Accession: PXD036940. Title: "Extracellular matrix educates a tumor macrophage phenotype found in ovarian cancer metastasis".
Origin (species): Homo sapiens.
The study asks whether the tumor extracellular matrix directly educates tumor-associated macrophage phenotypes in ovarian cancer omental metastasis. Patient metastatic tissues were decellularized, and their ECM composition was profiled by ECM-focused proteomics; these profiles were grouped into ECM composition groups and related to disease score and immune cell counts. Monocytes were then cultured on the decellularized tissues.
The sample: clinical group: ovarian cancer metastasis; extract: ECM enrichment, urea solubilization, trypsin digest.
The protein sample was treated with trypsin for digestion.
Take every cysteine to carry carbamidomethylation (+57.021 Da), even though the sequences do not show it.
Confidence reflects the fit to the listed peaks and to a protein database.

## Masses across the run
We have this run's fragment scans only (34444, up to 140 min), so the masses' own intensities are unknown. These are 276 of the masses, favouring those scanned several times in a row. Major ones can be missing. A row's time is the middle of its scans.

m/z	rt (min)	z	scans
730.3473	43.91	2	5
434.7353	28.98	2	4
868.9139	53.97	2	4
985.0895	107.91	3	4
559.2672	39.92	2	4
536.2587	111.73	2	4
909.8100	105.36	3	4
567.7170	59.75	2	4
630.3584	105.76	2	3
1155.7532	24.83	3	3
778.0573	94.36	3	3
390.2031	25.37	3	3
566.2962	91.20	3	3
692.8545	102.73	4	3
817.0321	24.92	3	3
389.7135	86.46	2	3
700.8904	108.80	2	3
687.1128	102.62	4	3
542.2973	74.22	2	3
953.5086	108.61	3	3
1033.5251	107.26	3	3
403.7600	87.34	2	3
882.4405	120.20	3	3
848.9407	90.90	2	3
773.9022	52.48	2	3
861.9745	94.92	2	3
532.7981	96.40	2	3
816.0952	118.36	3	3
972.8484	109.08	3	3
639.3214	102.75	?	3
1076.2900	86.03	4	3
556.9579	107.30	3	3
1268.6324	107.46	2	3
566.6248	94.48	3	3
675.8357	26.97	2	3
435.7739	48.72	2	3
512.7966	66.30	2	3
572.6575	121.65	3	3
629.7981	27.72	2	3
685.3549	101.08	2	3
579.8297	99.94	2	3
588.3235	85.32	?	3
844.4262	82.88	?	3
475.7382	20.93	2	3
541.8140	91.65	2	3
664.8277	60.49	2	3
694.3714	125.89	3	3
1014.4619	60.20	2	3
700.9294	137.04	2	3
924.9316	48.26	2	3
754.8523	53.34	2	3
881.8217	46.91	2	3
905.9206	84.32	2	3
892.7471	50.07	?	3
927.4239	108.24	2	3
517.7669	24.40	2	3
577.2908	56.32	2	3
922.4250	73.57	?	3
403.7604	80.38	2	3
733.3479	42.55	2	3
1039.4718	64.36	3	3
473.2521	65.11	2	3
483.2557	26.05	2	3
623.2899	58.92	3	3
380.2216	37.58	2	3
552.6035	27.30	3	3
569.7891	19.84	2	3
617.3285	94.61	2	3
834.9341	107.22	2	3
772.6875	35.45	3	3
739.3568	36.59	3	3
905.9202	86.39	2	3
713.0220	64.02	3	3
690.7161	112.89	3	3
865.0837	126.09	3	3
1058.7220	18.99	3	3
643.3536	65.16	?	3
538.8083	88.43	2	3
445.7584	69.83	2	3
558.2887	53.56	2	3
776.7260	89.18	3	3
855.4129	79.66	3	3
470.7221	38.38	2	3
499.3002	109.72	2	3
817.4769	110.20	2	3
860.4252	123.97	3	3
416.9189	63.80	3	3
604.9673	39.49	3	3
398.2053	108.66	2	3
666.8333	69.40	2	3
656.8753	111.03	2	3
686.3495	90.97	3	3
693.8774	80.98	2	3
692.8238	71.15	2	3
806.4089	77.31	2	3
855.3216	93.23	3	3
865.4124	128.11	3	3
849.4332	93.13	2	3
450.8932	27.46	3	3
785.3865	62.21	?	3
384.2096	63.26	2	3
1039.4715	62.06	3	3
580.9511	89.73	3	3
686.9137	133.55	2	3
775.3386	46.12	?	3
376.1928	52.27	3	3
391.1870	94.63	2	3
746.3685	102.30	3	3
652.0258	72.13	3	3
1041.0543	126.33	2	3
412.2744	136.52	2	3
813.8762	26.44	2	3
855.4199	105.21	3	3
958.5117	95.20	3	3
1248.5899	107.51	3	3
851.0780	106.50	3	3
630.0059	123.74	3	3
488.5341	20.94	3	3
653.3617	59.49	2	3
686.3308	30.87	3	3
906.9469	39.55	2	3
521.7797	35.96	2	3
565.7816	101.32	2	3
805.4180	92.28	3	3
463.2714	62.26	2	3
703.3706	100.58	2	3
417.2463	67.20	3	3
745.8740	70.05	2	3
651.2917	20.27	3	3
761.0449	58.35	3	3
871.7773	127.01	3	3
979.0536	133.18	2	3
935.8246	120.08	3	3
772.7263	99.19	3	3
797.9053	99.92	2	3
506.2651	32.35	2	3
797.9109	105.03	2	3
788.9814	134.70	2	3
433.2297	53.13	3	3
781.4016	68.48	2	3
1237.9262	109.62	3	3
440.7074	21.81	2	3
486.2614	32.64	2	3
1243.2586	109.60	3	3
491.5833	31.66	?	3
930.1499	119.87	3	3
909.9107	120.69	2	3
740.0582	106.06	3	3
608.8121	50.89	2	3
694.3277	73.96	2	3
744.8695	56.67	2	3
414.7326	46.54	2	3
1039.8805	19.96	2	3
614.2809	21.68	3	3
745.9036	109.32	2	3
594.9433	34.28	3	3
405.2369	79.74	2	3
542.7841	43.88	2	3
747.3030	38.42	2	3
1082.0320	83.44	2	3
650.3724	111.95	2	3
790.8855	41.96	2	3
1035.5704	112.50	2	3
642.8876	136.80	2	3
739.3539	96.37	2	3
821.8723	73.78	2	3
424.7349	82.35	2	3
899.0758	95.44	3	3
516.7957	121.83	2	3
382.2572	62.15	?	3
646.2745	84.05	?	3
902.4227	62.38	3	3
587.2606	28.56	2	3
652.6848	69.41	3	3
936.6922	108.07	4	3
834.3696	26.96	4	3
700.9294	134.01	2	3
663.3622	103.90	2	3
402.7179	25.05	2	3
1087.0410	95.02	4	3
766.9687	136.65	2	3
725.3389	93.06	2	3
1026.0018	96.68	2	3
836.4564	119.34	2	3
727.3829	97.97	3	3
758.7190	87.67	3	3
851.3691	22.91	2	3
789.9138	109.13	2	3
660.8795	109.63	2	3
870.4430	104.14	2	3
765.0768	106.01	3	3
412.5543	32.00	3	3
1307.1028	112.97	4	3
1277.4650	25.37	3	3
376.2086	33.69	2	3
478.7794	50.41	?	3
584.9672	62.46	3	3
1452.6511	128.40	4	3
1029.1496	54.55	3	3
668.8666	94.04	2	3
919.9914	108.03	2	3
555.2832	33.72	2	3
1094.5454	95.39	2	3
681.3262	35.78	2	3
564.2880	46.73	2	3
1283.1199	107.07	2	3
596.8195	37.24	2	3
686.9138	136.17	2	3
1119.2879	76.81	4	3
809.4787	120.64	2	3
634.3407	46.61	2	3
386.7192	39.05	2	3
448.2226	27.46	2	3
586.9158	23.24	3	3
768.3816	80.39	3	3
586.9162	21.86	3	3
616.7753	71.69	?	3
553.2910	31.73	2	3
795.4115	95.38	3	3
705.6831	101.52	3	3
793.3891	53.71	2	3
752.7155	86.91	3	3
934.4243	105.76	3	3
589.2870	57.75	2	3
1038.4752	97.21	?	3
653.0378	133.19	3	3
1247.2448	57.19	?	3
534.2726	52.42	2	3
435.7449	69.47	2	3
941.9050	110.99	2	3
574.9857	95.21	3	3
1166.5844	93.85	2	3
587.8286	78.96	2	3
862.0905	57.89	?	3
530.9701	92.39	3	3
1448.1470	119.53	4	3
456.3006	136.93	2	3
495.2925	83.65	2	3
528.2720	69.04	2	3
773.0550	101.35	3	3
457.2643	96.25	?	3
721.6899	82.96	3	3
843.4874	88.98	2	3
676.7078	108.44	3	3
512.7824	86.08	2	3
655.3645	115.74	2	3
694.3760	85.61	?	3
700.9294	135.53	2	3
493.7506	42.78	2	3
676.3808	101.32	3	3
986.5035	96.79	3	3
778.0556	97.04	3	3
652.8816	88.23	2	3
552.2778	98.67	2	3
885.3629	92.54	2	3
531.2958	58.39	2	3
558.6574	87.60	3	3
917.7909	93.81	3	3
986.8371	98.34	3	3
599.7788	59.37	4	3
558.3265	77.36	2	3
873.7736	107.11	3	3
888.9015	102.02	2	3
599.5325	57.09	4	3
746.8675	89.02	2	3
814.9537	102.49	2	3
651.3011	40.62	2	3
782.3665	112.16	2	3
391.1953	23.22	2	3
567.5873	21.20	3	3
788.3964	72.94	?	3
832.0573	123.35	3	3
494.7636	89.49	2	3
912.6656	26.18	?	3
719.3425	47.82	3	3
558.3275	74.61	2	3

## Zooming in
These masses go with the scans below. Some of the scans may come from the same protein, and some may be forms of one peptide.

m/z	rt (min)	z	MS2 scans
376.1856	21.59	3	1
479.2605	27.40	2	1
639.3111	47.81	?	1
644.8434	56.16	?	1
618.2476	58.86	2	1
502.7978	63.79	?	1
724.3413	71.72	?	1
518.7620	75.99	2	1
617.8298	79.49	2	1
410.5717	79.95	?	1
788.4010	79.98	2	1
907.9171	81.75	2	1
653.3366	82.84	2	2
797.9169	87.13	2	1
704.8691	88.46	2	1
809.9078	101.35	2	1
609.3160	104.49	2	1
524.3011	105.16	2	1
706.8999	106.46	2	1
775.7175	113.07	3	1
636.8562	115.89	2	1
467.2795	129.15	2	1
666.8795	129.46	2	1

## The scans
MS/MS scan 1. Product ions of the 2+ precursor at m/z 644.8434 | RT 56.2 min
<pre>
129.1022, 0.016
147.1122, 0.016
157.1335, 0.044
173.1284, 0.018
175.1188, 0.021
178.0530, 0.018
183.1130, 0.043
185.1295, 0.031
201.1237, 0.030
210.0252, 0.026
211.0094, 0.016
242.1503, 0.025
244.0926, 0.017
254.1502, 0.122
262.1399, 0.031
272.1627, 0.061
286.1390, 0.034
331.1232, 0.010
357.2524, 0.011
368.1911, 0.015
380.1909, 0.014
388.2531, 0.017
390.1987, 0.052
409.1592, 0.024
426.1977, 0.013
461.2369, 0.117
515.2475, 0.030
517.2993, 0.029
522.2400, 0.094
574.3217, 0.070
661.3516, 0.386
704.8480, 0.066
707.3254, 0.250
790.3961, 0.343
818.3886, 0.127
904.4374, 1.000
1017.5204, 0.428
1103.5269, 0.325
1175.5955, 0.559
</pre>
Shortlist:
1. LSALNESLAQDK (99%)
Identified fragments: 147.1122 [y1 +K] | 262.1399 [y2 +D] | 390.1987 [y3 +Q] | 461.2369 [y4 +A] | 574.3217 [y5 +L] | 661.3516 [y6 +S] | 790.3961 [y7 +E] | 904.4374 [y8 +N] | 1017.5204 [y9 +L] | 1175.5955 [y11 +SA] | 201.1237 [b2 +LS] | 272.1627 [b3 +A] | 129.1022 [y1-H2O] | 183.1130 [b2-H2O] | 254.1502 [b3-H2O] | 173.1284 [a2] | 157.1335 [internal AL-CO] | 185.1295 [internal AL] | 244.0926 [internal NE] | 331.1232 [internal NES]

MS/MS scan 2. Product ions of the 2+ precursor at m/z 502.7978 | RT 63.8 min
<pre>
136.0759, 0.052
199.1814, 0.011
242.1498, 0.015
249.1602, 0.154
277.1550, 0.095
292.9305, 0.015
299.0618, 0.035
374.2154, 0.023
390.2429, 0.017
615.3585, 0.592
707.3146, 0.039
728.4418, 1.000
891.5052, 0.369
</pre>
Shortlist:
1. LYILQQAR (98%)
Identified fragments: 374.2154 [y3 +QAR] | 615.3585 [y5 +LQ] | 728.4418 [y6 +I] | 891.5052 [y7 +Y] | 277.1550 [b2 +LY] | 390.2429 [b3 +I] | 249.1602 [a2] | 242.1498 [internal LQ] | 136.0759 [immonium Y]

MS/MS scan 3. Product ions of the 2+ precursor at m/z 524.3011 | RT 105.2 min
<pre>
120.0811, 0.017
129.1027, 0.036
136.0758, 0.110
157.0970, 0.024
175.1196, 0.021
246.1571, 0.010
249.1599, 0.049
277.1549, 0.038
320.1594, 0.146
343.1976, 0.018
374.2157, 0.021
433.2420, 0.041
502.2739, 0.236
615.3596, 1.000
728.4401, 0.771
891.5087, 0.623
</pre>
Compared with scan 2, this peptide measures about 43.01 Da heavier. The peaks in common include that scan's y3, y5, y6 and y7. Shifted by that mass: scan 2's b2 to 320.1594, b3 to 433.2420.
Shortlist:
1. (+43.01)-LYILQQAR (85%)
Identified fragments: 175.1196 [y1 +R] | 246.1571 [y2 +A] | 374.2157 [y3 +Q] | 502.2739 [y4 +Q] | 615.3596 [y5 +L] | 728.4401 [y6 +I] | 891.5087 [y7 +Y] | 157.0970 [b1 +(+43.01)-L] | 320.1594 [b2 +Y] | 433.2420 [b3 +I] | 129.1027 [a1] | 249.1599 [internal YI-CO] | 277.1549 [internal YI] | 136.0758 [immonium Y]

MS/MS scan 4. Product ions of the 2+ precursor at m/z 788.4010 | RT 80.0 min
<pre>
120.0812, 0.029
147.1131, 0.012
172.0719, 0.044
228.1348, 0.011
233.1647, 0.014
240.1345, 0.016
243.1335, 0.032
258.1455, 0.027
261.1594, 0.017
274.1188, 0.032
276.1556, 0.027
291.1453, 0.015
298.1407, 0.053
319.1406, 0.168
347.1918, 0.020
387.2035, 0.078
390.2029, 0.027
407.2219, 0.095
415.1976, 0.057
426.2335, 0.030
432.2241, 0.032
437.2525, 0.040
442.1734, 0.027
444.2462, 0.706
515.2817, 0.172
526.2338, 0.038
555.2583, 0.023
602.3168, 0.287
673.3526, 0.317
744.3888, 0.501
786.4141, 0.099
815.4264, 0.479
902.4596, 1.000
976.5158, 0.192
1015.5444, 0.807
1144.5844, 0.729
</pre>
Shortlist:
1. GNFLELSAAASAPAEK (99%)
Identified fragments: 147.1131 [y1 +K] | 276.1556 [y2 +E] | 347.1918 [y3 +A] | 444.2462 [y4 +P] | 515.2817 [y5 +A] | 602.3168 [y6 +S] | 673.3526 [y7 +A] | 744.3888 [y8 +A] | 815.4264 [y9 +A] | 902.4596 [y10 +S] | 1015.5444 [y11 +L] | 1144.5844 [y12 +E] | 172.0719 [b2 +GN] | 319.1406 [b3 +F] | 432.2241 [b4 +L] | 258.1455 [y2-H2O] | 426.2335 [y4-H2O] | 415.1976 [b4-NH3] | 291.1453 [a3] | 233.1647 [internal FL-CO] | 240.1345 [internal APA] | 243.1335 [internal LE] | 261.1594 [internal FL] | 298.1407 [internal PAE] | 390.2029 [internal FLE] | 120.0812 [immonium F]

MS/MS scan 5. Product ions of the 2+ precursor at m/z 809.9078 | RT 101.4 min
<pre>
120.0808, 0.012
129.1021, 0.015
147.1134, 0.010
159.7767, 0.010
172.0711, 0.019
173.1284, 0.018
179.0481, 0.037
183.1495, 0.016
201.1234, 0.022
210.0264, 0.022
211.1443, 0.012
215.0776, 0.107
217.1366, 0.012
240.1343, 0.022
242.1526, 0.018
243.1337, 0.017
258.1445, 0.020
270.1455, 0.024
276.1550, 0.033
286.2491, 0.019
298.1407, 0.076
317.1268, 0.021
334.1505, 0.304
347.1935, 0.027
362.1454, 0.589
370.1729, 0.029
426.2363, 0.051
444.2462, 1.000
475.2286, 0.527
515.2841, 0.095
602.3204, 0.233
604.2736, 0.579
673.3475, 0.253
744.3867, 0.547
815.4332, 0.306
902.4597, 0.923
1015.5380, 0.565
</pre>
Compared with scan 4, the neutral mass is about 43.01 Da heavier. Shared peaks include scan 4's y4, y5, y6, y7, y8, y9, y10 and y11. Shifted by that mass: scan 4's b3 to 362.1454, b4 to 475.2286.
Shortlist:
1. (+43.01)-GNFLELSAAASAPAEK (90%)
Identified fragments: 147.1134 [y1 +K] | 276.1550 [y2 +E] | 347.1935 [y3 +A] | 444.2462 [y4 +P] | 515.2841 [y5 +A] | 602.3204 [y6 +S] | 673.3475 [y7 +A] | 744.3867 [y8 +A] | 815.4332 [y9 +A] | 902.4597 [y10 +S] | 1015.5380 [y11 +L] | 215.0776 [b2 +(+43.01)-GN] | 362.1454 [b3 +F] | 475.2286 [b4 +L] | 604.2736 [b5 +E] | 129.1021 [y1-H2O] | 258.1445 [y2-H2O] | 426.2363 [y4-H2O] | 334.1505 [a3] | 173.1284 [internal LS-CO] | 201.1234 [internal LS] | 240.1343 [internal APA] | 243.1337 [internal LE] | 298.1407 [internal PAE] | 120.0808 [immonium F]

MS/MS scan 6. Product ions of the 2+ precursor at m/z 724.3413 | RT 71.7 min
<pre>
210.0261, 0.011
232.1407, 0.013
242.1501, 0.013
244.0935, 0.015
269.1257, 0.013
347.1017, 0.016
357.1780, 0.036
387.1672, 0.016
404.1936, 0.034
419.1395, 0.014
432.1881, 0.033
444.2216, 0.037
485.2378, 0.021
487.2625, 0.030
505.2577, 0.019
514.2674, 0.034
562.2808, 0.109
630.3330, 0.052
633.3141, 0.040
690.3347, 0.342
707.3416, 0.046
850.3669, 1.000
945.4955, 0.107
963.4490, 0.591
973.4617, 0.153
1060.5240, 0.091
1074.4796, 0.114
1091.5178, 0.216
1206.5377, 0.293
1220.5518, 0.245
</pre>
Shortlist:
1. GALDQLCGAGGLCR (99%)
Identified fragments: 505.2577 [y4] | 562.2808 [y5 +G] | 633.3141 [y6 +A] | 690.3347 [y7 +G] | 850.3669 [y8 +C] | 963.4490 [y9 +L] | 1091.5178 [y10 +Q] | 1206.5377 [y11 +D] | 242.1501 [b3 +GAL] | 357.1780 [b4 +D] | 485.2378 [b5 +Q] | 1074.4796 [y10-NH3] | 244.0935 [internal DQ]

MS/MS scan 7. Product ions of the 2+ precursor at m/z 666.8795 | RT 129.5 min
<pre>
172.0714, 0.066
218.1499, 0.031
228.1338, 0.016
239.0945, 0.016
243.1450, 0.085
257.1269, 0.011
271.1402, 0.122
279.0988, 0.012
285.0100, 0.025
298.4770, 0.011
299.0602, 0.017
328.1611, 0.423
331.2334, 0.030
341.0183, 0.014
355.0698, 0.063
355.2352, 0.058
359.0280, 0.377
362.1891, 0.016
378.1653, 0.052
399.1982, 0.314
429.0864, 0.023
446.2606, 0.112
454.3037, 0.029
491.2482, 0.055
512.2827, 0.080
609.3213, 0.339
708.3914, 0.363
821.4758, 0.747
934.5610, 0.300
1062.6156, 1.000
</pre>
Shortlist:
1. (+43.01)-GAVGALLVYDIAK (90%)
Identified fragments: 218.1499 [y2 +AK] | 331.2334 [y3 +I] | 446.2606 [y4 +D] | 609.3213 [y5 +Y] | 708.3914 [y6 +V] | 821.4758 [y7 +L] | 934.5610 [y8 +L] | 1062.6156 [y10 +GA] | 172.0714 [b2 +(+43.01)-GA] | 271.1402 [b3 +V] | 328.1611 [b4 +G] | 399.1982 [b5 +A] | 512.2827 [b6 +L] | 243.1450 [a3] | 228.1338 [internal AVG] | 279.0988 [internal YD] | 355.2352 [internal GALL] | 378.1653 [internal VYD] | 491.2482 [internal LVYD]

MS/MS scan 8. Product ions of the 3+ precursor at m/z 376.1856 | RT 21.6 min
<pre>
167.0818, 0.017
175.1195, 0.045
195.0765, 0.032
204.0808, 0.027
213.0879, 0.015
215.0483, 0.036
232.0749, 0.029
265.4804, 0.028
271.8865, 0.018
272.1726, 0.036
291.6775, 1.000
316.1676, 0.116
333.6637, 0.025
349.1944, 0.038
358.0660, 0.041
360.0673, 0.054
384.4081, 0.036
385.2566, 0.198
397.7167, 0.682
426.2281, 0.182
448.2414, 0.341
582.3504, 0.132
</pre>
Shortlist:
1. ACTPDGPRPR (99%)
Identified fragments: 175.1195 [y1 +R] | 272.1726 [y2 +P] | 582.3504 [y5 +GPR] | 291.6775 [y5(2+)] | 349.1944 [y6(2+) +D] | 397.7167 [y7(2+) +P] | 265.4804 [y7(3+)] | 448.2414 [y8(2+) +T] | 232.0749 [b2 +AC] | 204.0808 [a2] | 213.0879 [internal PD]

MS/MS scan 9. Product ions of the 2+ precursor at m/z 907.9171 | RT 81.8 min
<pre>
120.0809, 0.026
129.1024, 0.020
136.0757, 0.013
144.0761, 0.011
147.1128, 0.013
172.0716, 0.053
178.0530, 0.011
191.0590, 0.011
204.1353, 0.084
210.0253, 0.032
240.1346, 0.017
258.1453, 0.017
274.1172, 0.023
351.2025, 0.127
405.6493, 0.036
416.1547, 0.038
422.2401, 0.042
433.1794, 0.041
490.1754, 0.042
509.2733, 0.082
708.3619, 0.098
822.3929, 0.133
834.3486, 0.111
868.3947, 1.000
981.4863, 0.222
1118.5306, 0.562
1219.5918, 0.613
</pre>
Shortlist:
1. (+43.01)-QFNYTHICAGASAFGK (85%)
Identified fragments: 147.1128 [y1 +K] | 204.1353 [y2 +G] | 351.2025 [y3 +F] | 422.2401 [y4 +A] | 509.2733 [y5 +S] | 708.3619 [y8 +AGA] | 868.3947 [y9 +C] | 981.4863 [y10 +I] | 1118.5306 [y11 +H] | 1219.5918 [y12 +T] | 822.3929 [y15(2+) +FNY] | 172.0716 [b1 +(+43.01)-Q] | 433.1794 [b3 +FN] | 834.3486 [b6 +YTH] | 129.1024 [y1-H2O] | 416.1547 [b3-NH3] | 144.0761 [a1] | 120.0809 [immonium F] | 136.0757 [immonium Y]

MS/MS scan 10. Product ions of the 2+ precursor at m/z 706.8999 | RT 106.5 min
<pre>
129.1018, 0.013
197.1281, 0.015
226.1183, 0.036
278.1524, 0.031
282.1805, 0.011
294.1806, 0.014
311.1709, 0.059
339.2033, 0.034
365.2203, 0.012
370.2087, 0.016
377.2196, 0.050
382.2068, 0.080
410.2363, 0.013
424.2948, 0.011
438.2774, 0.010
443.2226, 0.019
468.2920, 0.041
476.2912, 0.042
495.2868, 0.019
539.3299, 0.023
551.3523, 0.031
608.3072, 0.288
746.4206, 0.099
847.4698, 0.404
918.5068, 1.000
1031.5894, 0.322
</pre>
Shortlist:
1. (+43.01)-LGPALATGNVVVMK (85%)
Identified fragments: 278.1524 [y2 +MK] | 377.2196 [y3 +V] | 476.2912 [y4 +V] | 746.4206 [y7 +GNV] | 847.4698 [y8 +T] | 918.5068 [y9 +A] | 1031.5894 [y10 +L] | 311.1709 [b3 +(+43.01)-LGP] | 382.2068 [b4 +A] | 495.2868 [b5 +L] | 129.1018 [a1] | 226.1183 [internal GPA] | 282.1805 [internal PAL] | 339.2033 [internal GPAL] | 370.2087 [internal GNVV]

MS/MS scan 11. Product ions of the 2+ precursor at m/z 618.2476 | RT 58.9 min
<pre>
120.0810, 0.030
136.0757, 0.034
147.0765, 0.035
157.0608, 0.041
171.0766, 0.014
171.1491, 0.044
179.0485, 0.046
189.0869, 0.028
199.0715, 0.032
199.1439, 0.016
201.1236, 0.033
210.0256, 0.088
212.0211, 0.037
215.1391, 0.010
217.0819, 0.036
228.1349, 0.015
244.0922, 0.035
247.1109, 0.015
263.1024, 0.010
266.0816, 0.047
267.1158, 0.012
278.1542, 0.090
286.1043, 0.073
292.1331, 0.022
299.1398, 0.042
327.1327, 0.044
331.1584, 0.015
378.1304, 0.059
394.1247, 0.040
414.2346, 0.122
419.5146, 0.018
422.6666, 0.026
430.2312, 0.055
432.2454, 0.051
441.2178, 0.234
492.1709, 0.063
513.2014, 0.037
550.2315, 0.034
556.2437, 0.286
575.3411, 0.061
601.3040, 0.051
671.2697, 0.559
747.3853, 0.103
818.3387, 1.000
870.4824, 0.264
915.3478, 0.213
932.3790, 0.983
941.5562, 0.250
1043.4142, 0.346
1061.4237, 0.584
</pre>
Shortlist:
1. SSENFDDYMK (99%)
Identified fragments: 278.1542 [y2 +MK] | 441.2178 [y3 +Y] | 556.2437 [y4 +D] | 671.2697 [y5 +D] | 818.3387 [y6 +F] | 932.3790 [y7 +N] | 1061.4237 [y8 +E] | 327.1327 [y5-H2O(2+)] | 915.3478 [y7-NH3] | 1043.4142 [y8-H2O] | 157.0608 [b2-H2O] | 286.1043 [b3-H2O] | 147.0765 [a2] | 189.0869 [internal SE-CO] | 199.0715 [internal SE-H2O] | 217.0819 [internal SE] | 244.0922 [internal EN] | 263.1024 [internal FD] | 378.1304 [internal FDD] | 394.1247 [internal DDY] | 492.1709 [internal NFDD] | 120.0810 [immonium F] | 136.0757 [immonium Y]

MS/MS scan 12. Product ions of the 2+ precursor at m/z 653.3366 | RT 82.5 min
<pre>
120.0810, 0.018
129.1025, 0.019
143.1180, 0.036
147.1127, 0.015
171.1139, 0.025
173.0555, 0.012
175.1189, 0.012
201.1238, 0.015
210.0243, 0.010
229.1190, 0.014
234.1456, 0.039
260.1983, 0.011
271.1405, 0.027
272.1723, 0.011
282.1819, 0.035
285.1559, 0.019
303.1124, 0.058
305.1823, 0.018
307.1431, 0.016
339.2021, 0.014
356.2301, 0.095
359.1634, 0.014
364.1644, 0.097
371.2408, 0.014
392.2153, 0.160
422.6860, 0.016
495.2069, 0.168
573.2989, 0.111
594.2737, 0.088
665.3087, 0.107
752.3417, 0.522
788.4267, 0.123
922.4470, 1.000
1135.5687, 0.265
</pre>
Shortlist:
1. GLGGVGLSAVMGCK (99%)
Identified fragments: 147.1127 [y1 +K] | 307.1431 [y2 +C] | 364.1644 [y3 +G] | 495.2069 [y4 +M] | 594.2737 [y5 +V] | 665.3087 [y6 +A] | 752.3417 [y7 +S] | 922.4470 [y9 +GL] | 1135.5687 [y12 +GGV] | 171.1139 [b2 +GL] | 285.1559 [b4 +GG] | 129.1025 [y1-H2O] | 143.1180 [a2] | 201.1238 [internal LS] | 271.1405 [internal GGVG]

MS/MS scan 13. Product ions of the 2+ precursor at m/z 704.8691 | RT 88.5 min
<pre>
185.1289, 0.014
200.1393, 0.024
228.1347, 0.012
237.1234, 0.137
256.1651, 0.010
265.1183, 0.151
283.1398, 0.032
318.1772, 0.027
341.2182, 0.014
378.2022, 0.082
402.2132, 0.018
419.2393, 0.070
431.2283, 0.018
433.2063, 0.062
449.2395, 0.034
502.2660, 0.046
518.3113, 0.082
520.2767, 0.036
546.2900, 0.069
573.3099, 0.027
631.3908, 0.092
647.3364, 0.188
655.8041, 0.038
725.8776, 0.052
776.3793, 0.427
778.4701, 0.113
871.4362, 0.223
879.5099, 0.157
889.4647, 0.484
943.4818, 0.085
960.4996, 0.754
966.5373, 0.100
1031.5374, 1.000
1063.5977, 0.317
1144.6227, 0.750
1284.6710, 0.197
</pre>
Shortlist:
1. TYLAALETLDNGK (99%)
Identified fragments: 318.1772 [y3 +NGK] | 433.2063 [y4 +D] | 546.2900 [y5 +L] | 647.3364 [y6 +T] | 776.3793 [y7 +E] | 889.4647 [y8 +L] | 960.4996 [y9 +A] | 1031.5374 [y10 +A] | 1144.6227 [y11 +L] | 265.1183 [b2 +TY] | 378.2022 [b3 +L] | 449.2395 [b4 +A] | 520.2767 [b5 +A] | 943.4818 [y9-NH3] | 431.2283 [b4-H2O] | 502.2660 [b5-H2O] | 237.1234 [a2] | 185.1289 [internal LA] | 256.1651 [internal LAA]

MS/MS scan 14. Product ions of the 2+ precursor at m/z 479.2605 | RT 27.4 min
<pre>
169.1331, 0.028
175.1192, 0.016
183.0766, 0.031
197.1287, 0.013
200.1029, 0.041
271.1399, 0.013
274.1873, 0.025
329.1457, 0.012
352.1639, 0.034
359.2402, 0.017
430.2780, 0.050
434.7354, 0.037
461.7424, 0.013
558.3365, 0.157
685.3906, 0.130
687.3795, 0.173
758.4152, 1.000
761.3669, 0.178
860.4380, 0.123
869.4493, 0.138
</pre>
Shortlist:
1. AQAEQAALR (99%)
Identified fragments: 175.1192 [y1 +R] | 359.2402 [y3 +AL] | 430.2780 [y4 +A] | 558.3365 [y5 +Q] | 687.3795 [y6 +E] | 758.4152 [y7 +A] | 200.1029 [b2 +AQ] | 271.1399 [b3 +A] | 869.4493 [y8-NH3] | 434.7354 [y8-H2O(2+)] | 183.0766 [b2-NH3] | 329.1457 [internal QAE]

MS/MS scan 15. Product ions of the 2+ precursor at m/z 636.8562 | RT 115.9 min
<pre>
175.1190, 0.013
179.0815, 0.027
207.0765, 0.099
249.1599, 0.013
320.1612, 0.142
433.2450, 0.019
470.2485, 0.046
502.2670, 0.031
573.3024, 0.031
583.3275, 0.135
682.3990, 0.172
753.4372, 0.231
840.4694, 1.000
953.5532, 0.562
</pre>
Shortlist:
1. (+43.01)-YLLSAVLTGHR (85%)
Identified fragments: 175.1190 [y1 +R] | 470.2485 [y4 +TGH] | 583.3275 [y5 +L] | 682.3990 [y6 +V] | 753.4372 [y7 +A] | 840.4694 [y8 +S] | 953.5532 [y9 +L] | 207.0765 [b1 +(+43.01)-Y] | 320.1612 [b2 +L] | 433.2450 [b3 +L] | 502.2670 [b4-H2O] | 573.3024 [b5-H2O] | 179.0815 [a1]

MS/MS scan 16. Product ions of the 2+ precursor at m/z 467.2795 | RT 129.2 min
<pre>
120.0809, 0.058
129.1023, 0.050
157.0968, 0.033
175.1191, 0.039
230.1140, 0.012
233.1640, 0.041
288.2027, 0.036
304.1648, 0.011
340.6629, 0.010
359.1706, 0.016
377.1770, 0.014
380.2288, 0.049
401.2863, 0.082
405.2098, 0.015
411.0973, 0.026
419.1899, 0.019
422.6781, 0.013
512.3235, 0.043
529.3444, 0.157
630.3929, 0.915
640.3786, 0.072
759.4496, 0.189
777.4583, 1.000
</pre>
Shortlist:
1. (+43.01)-LFTQILR (85%)
Identified fragments: 175.1191 [y1 +R] | 288.2027 [y2 +L] | 401.2863 [y3 +I] | 529.3444 [y4 +Q] | 630.3929 [y5 +T] | 777.4583 [y6 +F] | 157.0968 [b1 +(+43.01)-L] | 304.1648 [b2 +F] | 405.2098 [b3 +T] | 512.3235 [y4-NH3] | 380.2288 [y6-H2O(2+)] | 129.1023 [a1] | 230.1140 [internal TQ] | 120.0809 [immonium F]

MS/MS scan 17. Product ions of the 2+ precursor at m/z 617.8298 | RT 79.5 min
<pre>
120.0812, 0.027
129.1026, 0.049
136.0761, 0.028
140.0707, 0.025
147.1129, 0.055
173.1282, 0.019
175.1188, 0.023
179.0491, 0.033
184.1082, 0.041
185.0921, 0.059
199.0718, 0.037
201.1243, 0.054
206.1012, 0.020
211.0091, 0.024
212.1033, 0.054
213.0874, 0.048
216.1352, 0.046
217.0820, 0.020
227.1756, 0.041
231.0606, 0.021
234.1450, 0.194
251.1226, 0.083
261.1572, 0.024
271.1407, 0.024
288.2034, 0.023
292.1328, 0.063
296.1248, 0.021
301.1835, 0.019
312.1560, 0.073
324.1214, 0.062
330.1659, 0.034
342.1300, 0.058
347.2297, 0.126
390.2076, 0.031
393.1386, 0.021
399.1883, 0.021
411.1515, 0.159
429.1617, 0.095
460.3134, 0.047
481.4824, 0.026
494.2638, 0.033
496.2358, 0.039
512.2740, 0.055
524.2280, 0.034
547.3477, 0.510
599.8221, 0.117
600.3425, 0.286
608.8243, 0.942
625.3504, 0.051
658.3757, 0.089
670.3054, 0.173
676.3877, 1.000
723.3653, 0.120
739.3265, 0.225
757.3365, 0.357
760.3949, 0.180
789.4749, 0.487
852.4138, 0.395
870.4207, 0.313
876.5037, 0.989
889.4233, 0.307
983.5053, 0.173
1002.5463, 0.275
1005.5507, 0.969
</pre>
Shortlist:
1. QTESLESLLSK (99%)
Identified fragments: 147.1129 [y1 +K] | 234.1450 [y2 +S] | 347.2297 [y3 +L] | 460.3134 [y4 +L] | 547.3477 [y5 +S] | 676.3877 [y6 +E] | 789.4749 [y7 +L] | 876.5037 [y8 +S] | 1005.5507 [y9 +E] | 129.1026 [y1-H2O] | 216.1352 [y2-H2O] | 658.3757 [y6-H2O] | 212.1033 [b2-H2O] | 213.0874 [b2-NH3] | 342.1300 [b3-NH3] | 429.1617 [b4-NH3] | 670.3054 [b6-H2O] | 757.3365 [b7-H2O] | 870.4207 [b8-H2O] | 983.5053 [b9-H2O] | 608.8243 [precursor-H2O(2+)] | 173.1282 [internal SL-CO] | 199.0718 [internal ES-H2O] | 201.1243 [internal SL] | 217.0820 [internal ES] | 227.1756 [internal LL] | 312.1560 [internal ESL-H2O] | 330.1659 [internal ESL]

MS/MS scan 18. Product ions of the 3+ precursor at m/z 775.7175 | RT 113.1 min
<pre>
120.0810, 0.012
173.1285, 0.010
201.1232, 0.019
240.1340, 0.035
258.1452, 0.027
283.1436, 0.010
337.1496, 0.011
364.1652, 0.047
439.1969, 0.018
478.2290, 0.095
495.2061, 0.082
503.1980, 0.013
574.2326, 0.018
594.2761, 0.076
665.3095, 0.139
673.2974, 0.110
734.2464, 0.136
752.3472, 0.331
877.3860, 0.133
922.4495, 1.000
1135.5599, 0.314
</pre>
Compared with scan 12, this peptide measures about 1019.47 Da heavier. Recurring here: that scan's y3, y4, y5, y6, y7, y9 and y12.
Shortlist:
1. VTPGSTCAVFGLGGVGLSAVMGCK (90%)
Identified fragments: 364.1652 [y3 +GCK] | 495.2061 [y4 +M] | 594.2761 [y5 +V] | 665.3095 [y6 +A] | 752.3472 [y7 +S] | 922.4495 [y9 +GL] | 1135.5599 [y12 +GGV] | 201.1232 [b2 +VT] | 173.1285 [a2] | 240.1340 [internal GLS-H2O] | 258.1452 [internal GLS] | 574.2326 [internal PGSTCA] | 120.0810 [immonium F]

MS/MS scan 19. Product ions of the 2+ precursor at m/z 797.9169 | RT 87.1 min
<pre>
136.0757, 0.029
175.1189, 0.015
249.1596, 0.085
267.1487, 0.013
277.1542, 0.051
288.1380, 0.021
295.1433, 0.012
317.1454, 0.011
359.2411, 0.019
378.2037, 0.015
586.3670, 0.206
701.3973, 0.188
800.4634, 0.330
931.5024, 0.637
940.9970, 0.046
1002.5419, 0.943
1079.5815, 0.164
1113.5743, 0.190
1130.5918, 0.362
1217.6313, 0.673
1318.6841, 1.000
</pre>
Shortlist:
1. YLTSQAMVDNLALR (99%)
Identified fragments: 175.1189 [y1 +R] | 359.2411 [y3 +AL] | 586.3670 [y5 +NL] | 701.3973 [y6 +D] | 800.4634 [y7 +V] | 931.5024 [y8 +M] | 1002.5419 [y9 +A] | 1130.5918 [y10 +Q] | 1217.6313 [y11 +S] | 1318.6841 [y12 +T] | 277.1542 [b2 +YL] | 378.2037 [b3 +T] | 1113.5743 [y10-NH3] | 249.1596 [a2] | 317.1454 [internal TSQ] | 136.0757 [immonium Y]

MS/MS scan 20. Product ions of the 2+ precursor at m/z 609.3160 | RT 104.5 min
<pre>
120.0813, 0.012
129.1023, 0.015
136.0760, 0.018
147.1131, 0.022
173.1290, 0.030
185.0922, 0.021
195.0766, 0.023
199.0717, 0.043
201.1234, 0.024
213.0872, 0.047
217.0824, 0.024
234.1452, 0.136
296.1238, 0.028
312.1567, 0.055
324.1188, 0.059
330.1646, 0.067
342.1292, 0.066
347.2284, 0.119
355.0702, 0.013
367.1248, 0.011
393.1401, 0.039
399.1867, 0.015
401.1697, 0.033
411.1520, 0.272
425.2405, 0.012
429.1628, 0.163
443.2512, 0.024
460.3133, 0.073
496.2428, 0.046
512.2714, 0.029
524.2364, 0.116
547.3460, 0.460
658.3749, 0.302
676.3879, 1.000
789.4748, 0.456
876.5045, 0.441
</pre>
Compared with scan 17, the neutral mass is about 17.03 Da lighter. Shared peaks include scan 17's y1, y2, y3, y4, y5, y6, y7 and y8.
Shortlist:
1. (-17.03)-QTESLESLLSK (99%)
Identified fragments: 147.1131 [y1 +K] | 234.1452 [y2 +S] | 347.2284 [y3 +L] | 460.3133 [y4 +L] | 547.3460 [y5 +S] | 676.3879 [y6 +E] | 789.4748 [y7 +L] | 876.5045 [y8 +S] | 213.0872 [b2 +(-17.03)-QT] | 342.1292 [b3 +E] | 429.1628 [b4 +S] | 129.1023 [y1-H2O] | 658.3749 [y6-H2O] | 195.0766 [b2-H2O] | 324.1188 [b3-H2O] | 411.1520 [b4-H2O] | 524.2364 [b5-H2O] | 185.0922 [a2] | 401.1697 [a4] | 173.1290 [internal SL-CO] | 199.0717 [internal ES-H2O] | 201.1234 [internal SL] | 217.0824 [internal ES] | 312.1567 [internal ESL-H2O] | 330.1646 [internal ESL] | 443.2512 [internal LESL]

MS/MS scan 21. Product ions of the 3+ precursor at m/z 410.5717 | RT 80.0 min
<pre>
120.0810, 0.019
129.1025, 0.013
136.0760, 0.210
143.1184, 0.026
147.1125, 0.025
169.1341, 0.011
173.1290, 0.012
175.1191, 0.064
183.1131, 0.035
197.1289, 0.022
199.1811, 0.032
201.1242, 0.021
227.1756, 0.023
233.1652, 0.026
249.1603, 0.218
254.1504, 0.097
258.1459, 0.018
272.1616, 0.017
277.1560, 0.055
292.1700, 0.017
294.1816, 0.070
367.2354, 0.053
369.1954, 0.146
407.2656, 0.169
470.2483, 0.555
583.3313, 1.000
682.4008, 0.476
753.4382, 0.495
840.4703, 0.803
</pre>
Compared with scan 15, this peptide measures about 43.00 Da lighter. Shared peaks include that scan's y1, y4, y5, y6, y7 and y8. Moved by the same mass: that scan's b2 to 277.1560.
Shortlist:
1. YLLSAVLTGHR (99%)
Identified fragments: 175.1191 [y1 +R] | 470.2483 [y4 +TGH] | 583.3313 [y5 +L] | 292.1700 [y5(2+)] | 682.4008 [y6 +V] | 753.4382 [y7 +A] | 840.4703 [y8 +S] | 277.1560 [b2 +YL] | 249.1603 [a2] | 173.1290 [internal LS-CO] | 183.1131 [internal LS-H2O] | 199.1811 [internal LL-CO] | 201.1242 [internal LS] | 227.1756 [internal LL] | 254.1504 [internal LSA-H2O] | 258.1459 [internal SAV] | 272.1616 [internal LSA] | 136.0760 [immonium Y]

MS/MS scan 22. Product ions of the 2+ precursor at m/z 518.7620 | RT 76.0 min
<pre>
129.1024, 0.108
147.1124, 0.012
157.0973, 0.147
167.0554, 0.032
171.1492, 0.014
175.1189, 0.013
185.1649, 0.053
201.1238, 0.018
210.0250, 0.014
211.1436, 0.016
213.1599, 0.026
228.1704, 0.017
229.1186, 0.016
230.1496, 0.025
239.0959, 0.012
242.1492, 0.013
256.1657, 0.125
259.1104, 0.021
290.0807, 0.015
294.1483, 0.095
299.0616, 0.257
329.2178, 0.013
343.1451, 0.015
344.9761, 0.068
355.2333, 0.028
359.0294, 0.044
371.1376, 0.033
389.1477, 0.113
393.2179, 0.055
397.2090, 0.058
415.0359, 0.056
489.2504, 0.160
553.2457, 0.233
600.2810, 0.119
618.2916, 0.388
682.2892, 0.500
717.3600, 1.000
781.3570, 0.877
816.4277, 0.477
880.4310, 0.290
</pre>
Shortlist:
1. (+43.01)-LVVECVM(+15.99)K (85%)
Identified fragments: 147.1124 [y1 +K] | 294.1483 [y2 +M(+15.99)] | 393.2179 [y3 +V] | 553.2457 [y4 +C] | 682.2892 [y5 +E] | 781.3570 [y6 +V] | 880.4310 [y7 +V] | 157.0973 [b1 +(+43.01)-L] | 256.1657 [b2 +V] | 355.2333 [b3 +V] | 230.1496 [y2-CH4SO] | 329.2178 [y3-CH4SO] | 489.2504 [y4-CH4SO] | 618.2916 [y5-CH4SO] | 717.3600 [y6-CH4SO] | 816.4277 [y7-CH4SO] | 129.1024 [a1] | 228.1704 [a2] | 201.1238 [internal VE-CO] | 229.1186 [internal VE] | 290.0807 [internal EC] | 371.1376 [internal VEC-H2O] | 389.1477 [internal VEC]

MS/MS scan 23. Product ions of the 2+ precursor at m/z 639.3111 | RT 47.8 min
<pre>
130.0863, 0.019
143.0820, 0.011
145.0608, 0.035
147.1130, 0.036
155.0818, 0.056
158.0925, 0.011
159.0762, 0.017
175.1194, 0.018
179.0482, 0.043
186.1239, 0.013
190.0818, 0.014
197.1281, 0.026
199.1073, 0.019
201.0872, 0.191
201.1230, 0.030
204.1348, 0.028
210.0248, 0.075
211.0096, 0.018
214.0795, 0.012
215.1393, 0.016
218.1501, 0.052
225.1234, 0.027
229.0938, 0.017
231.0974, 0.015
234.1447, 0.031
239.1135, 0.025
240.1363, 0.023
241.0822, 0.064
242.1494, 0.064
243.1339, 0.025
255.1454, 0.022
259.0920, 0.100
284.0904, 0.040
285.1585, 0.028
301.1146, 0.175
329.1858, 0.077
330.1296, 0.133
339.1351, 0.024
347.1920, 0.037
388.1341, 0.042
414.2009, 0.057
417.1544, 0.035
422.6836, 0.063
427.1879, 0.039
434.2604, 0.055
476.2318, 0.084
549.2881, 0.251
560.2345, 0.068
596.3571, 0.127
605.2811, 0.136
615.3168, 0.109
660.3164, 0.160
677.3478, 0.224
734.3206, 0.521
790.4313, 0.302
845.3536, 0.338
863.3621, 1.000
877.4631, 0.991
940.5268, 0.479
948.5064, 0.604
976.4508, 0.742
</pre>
Shortlist:
1. AEEASLQDSLSK (90%)
Identified fragments: 147.1130 [y1 +K] | 234.1447 [y2 +S] | 434.2604 [y4 +SL] | 549.2881 [y5 +D] | 677.3478 [y6 +Q] | 790.4313 [y7 +L] | 877.4631 [y8 +S] | 948.5064 [y9 +A] | 201.0872 [b2 +AE] | 330.1296 [b3 +E] | 130.0863 [y1-NH3] | 660.3164 [y6-NH3]

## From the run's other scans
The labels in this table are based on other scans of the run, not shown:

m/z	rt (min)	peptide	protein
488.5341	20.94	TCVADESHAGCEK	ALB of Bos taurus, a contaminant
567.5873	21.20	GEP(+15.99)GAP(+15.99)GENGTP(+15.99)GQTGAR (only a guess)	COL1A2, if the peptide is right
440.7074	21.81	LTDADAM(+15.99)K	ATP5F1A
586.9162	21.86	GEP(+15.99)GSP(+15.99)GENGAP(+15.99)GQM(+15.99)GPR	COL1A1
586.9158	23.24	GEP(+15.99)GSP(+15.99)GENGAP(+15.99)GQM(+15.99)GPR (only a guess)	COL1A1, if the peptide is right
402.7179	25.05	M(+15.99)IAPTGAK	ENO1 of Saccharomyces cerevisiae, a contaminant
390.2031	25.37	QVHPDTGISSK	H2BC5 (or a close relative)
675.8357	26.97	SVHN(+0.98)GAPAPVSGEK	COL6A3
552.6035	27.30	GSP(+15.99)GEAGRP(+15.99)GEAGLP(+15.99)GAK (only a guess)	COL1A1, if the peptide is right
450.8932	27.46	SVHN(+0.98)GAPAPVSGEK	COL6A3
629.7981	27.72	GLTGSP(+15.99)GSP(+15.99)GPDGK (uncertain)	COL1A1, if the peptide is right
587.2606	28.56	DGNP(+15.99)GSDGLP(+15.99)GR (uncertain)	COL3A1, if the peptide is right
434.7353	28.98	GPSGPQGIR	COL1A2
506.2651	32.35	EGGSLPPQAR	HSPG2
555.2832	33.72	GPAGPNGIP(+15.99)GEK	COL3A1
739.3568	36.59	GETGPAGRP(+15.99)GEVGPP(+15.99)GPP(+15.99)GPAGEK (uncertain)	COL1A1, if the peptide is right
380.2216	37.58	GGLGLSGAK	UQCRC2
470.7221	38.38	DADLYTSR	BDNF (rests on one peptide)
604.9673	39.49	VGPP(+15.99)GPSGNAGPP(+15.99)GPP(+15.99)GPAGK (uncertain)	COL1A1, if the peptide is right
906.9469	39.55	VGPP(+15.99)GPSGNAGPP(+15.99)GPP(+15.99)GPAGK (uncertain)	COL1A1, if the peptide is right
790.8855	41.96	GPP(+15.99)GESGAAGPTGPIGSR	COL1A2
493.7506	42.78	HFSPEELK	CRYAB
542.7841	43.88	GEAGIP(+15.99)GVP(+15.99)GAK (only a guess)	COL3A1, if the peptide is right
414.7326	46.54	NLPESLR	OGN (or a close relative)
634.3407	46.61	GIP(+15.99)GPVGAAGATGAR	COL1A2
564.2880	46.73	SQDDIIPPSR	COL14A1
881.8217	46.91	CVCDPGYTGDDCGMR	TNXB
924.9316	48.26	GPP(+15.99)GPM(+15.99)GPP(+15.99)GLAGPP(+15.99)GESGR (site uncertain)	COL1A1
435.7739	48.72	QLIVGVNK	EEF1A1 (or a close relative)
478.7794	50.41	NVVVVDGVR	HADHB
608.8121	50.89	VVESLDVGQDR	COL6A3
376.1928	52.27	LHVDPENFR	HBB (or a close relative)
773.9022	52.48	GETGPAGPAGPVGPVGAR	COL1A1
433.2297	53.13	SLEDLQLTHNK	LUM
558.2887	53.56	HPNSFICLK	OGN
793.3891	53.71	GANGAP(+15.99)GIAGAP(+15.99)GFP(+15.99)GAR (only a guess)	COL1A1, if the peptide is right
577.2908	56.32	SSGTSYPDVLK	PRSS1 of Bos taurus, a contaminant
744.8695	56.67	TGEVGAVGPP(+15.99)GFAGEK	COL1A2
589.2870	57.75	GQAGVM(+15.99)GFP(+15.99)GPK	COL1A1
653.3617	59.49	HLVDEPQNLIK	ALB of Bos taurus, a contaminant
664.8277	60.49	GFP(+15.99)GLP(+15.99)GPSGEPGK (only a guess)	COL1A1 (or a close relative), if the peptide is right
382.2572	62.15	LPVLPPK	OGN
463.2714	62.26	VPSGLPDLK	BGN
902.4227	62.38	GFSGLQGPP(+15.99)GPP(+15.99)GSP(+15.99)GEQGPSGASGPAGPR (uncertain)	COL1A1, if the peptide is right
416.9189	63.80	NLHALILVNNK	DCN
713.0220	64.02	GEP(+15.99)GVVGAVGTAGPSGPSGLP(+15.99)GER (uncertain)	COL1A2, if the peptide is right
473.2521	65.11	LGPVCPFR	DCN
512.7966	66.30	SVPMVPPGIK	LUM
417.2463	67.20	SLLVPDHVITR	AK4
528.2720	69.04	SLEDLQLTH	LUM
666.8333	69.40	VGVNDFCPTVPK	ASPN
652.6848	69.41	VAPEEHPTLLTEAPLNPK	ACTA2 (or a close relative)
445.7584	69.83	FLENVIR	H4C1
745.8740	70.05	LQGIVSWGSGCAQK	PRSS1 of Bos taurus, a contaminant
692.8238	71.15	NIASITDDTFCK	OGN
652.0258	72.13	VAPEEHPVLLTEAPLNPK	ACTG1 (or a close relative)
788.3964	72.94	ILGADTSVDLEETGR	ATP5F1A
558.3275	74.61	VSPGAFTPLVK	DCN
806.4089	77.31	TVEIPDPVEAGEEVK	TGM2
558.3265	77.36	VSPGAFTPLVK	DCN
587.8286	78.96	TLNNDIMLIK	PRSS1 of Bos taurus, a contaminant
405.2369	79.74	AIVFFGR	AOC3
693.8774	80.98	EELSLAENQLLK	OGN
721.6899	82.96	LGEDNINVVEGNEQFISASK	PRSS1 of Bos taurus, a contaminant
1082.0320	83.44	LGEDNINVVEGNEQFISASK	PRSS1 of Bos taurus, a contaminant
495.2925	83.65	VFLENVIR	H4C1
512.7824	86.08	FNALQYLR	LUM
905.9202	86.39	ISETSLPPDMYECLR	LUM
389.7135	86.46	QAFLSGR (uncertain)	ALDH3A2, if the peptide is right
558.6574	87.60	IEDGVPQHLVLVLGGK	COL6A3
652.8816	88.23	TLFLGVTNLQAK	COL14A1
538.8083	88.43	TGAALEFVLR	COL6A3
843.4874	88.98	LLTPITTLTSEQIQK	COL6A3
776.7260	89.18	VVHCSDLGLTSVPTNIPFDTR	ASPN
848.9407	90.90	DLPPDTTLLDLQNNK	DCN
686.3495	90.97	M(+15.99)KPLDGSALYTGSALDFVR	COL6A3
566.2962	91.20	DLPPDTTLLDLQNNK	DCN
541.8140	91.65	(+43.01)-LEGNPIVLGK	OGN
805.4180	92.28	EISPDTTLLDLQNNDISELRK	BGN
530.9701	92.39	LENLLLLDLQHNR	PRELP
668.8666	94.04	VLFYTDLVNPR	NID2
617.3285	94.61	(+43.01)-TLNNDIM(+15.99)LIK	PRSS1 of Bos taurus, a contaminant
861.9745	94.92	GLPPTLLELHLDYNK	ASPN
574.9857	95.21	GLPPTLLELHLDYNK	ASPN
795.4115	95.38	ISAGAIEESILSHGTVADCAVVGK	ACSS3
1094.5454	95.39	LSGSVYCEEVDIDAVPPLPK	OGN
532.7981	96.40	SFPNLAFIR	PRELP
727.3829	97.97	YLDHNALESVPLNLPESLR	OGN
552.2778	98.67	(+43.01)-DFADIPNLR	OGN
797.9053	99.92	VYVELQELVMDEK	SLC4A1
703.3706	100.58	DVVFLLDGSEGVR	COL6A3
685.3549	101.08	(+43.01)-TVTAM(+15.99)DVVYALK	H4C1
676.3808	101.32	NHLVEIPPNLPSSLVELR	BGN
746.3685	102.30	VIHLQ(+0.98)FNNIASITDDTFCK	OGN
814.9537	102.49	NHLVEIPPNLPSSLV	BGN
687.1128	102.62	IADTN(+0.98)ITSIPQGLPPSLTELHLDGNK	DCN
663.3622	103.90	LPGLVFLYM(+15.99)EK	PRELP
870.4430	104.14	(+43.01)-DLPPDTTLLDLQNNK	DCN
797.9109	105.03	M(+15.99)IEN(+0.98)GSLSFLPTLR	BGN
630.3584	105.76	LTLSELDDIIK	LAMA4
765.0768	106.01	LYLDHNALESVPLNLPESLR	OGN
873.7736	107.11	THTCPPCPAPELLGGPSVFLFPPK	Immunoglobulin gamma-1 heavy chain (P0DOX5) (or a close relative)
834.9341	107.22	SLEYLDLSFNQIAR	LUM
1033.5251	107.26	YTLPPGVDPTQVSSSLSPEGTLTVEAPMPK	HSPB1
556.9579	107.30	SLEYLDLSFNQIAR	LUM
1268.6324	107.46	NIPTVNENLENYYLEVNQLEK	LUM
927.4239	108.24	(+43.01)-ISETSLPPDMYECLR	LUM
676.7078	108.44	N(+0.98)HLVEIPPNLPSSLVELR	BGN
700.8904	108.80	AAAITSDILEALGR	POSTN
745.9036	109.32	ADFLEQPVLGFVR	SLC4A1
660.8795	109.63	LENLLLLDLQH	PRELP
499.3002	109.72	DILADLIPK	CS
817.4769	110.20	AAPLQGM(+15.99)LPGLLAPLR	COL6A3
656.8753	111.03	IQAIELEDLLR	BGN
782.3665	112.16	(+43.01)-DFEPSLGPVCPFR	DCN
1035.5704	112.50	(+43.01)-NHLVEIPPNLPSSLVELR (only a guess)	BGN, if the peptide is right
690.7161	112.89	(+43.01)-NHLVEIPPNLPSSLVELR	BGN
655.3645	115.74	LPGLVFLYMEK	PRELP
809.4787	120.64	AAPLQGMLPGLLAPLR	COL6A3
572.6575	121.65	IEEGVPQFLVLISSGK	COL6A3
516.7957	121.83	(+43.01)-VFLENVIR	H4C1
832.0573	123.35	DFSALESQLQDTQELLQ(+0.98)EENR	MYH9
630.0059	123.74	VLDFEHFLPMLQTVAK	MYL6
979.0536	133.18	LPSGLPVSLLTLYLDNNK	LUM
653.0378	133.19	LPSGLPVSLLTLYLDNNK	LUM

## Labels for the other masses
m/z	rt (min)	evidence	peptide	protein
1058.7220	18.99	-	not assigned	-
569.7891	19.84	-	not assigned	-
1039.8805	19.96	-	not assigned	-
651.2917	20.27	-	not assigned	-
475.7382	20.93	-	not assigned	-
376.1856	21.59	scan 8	ACTPDGPRPR	VWA1
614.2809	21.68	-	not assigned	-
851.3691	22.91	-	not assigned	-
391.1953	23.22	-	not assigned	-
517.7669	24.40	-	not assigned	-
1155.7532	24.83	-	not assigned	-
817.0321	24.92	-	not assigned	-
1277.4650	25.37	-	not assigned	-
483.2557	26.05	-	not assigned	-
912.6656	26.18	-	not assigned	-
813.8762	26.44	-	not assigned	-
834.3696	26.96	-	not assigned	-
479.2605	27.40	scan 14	AQAEQAALR	PLEC
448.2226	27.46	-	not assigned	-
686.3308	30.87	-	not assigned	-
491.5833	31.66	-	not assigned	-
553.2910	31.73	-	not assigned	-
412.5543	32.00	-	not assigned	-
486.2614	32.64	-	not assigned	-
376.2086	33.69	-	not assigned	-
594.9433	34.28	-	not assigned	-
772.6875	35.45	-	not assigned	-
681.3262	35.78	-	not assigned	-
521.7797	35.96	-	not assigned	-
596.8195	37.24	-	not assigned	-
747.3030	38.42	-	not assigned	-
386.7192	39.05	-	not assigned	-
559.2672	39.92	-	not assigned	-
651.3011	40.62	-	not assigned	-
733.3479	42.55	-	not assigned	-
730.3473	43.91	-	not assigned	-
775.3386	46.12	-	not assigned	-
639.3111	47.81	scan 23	AEEASLQDSLSK	CROCC (or a close relative)
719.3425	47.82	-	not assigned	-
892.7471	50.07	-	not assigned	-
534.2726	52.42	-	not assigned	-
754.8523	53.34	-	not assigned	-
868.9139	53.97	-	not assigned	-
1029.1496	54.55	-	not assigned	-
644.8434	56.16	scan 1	LSALNESLAQDK	CROCC (or a close relative)
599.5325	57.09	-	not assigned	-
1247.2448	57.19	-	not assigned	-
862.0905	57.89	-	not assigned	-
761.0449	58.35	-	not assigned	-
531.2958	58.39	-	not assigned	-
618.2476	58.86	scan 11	SSENFDDYMK	FABP4 (or a close relative)
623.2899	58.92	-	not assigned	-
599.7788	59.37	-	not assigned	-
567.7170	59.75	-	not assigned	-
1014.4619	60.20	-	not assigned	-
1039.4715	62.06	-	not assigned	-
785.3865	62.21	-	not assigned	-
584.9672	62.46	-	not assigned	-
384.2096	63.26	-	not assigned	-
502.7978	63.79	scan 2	LYILQQAR	UTRN
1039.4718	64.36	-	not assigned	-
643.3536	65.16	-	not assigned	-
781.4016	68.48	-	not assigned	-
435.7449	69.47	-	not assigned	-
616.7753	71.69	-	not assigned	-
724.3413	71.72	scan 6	GALDQLCGAGGLCR	LAMA5
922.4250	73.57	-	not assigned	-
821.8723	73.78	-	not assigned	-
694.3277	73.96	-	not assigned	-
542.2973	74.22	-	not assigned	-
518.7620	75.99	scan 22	(+43.01)-LVVECVM(+15.99)K	FABP4
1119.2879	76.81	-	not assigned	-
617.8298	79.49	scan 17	QTESLESLLSK	CKAP4
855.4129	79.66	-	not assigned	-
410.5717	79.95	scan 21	YLLSAVLTGHR	EMILIN1
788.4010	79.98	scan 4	GNFLELSAAASAPAEK	VWA1
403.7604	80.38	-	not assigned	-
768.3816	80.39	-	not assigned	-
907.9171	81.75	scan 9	(+43.01)-QFNYTHICAGASAFGK	ETFA
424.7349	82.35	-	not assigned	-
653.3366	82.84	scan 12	GLGGVGLSAVMGCK	ADH1B (or a close relative)
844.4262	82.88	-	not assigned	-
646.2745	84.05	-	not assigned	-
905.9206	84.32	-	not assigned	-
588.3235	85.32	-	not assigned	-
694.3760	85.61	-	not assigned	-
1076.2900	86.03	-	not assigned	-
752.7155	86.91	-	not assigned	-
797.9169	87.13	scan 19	YLTSQAMVDNLALR	ECHDC3
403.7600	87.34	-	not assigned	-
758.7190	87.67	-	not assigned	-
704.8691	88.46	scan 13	TYLAALETLDNGK	ALDH2
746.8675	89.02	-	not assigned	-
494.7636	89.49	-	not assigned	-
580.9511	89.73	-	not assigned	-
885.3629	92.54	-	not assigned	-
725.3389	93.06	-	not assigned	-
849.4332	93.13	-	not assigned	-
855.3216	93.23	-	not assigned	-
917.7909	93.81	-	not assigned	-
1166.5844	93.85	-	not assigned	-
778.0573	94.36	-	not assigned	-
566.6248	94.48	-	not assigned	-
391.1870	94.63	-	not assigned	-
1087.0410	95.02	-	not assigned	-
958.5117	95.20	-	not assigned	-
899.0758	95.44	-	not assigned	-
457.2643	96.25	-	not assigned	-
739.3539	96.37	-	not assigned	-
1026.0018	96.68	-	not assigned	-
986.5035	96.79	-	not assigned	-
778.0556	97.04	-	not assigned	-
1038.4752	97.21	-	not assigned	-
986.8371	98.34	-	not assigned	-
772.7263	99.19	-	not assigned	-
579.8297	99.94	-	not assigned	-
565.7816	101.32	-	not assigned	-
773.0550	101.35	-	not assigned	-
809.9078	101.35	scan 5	(+43.01)-GNFLELSAAASAPAEK	VWA1
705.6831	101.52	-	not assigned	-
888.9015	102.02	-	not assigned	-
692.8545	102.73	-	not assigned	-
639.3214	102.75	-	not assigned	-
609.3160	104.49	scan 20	(-17.03)-QTESLESLLSK	CKAP4
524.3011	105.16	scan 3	(+43.01)-LYILQQAR	UTRN
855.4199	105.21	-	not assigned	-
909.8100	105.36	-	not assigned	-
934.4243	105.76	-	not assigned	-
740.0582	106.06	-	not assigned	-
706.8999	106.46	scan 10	(+43.01)-LGPALATGNVVVMK	ALDH2
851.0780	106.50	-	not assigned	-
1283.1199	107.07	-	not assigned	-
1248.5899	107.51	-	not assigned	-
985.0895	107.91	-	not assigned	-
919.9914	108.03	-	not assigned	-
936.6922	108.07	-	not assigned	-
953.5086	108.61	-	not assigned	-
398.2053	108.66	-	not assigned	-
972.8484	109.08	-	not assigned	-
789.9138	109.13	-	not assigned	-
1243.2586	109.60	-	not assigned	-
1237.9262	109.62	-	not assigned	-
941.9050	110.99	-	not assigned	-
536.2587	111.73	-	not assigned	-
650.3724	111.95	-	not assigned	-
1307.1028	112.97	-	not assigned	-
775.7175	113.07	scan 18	VTPGSTCAVFGLGGVGLSAVMGCK	ADH1B (or a close relative)
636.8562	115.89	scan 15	(+43.01)-YLLSAVLTGHR	EMILIN1
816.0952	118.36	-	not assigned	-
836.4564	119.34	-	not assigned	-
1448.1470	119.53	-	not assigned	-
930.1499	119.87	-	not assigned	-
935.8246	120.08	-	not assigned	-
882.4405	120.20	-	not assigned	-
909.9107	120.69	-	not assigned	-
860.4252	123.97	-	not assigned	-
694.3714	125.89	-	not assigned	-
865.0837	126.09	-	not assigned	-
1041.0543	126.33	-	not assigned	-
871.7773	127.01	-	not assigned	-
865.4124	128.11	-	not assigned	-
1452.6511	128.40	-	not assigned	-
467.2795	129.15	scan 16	(+43.01)-LFTQILR	RRAS
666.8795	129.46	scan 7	(+43.01)-GAVGALLVYDIAK	RAB11B (or a close relative)
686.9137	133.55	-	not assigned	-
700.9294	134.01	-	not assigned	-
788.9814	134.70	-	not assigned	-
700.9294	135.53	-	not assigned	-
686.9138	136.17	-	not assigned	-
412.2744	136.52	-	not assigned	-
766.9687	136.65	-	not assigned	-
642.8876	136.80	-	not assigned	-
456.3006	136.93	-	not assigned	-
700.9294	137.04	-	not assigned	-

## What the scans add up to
- Scans 1 and 23: 2 peptides of Rootletin (CROCC, Q5TZA2). These scans cover residues 729-752 of its 2017 residues. Each could also come from a close relative.
- Scans 4, 5 and 8: 2 peptides of von Willebrand factor A domain-containing protein 1 (VWA1, Q6PCB0). These scans cover residues 173-188 and 419-428 of its 445 residues.
- Scans 10 and 13: 2 peptides of Aldehyde dehydrogenase, mitochondrial (ALDH2, P05091). These scans cover residues 117-129 and 196-209 of its 517 residues.
- Scans 11 and 22: 2 peptides of Fatty acid-binding protein, adipocyte (FABP4, P15090). These scans cover residues 13-22 and 114-121 of its 132 residues. 1 of the peptides could also come from a close relative.
- Scans 12 and 18: 2 peptides of All-trans-retinol dehydrogenase [NAD(+)] ADH1B (ADH1B, P00325). These scans cover residues 190-213 of its 375 residues. Each could also come from a close relative.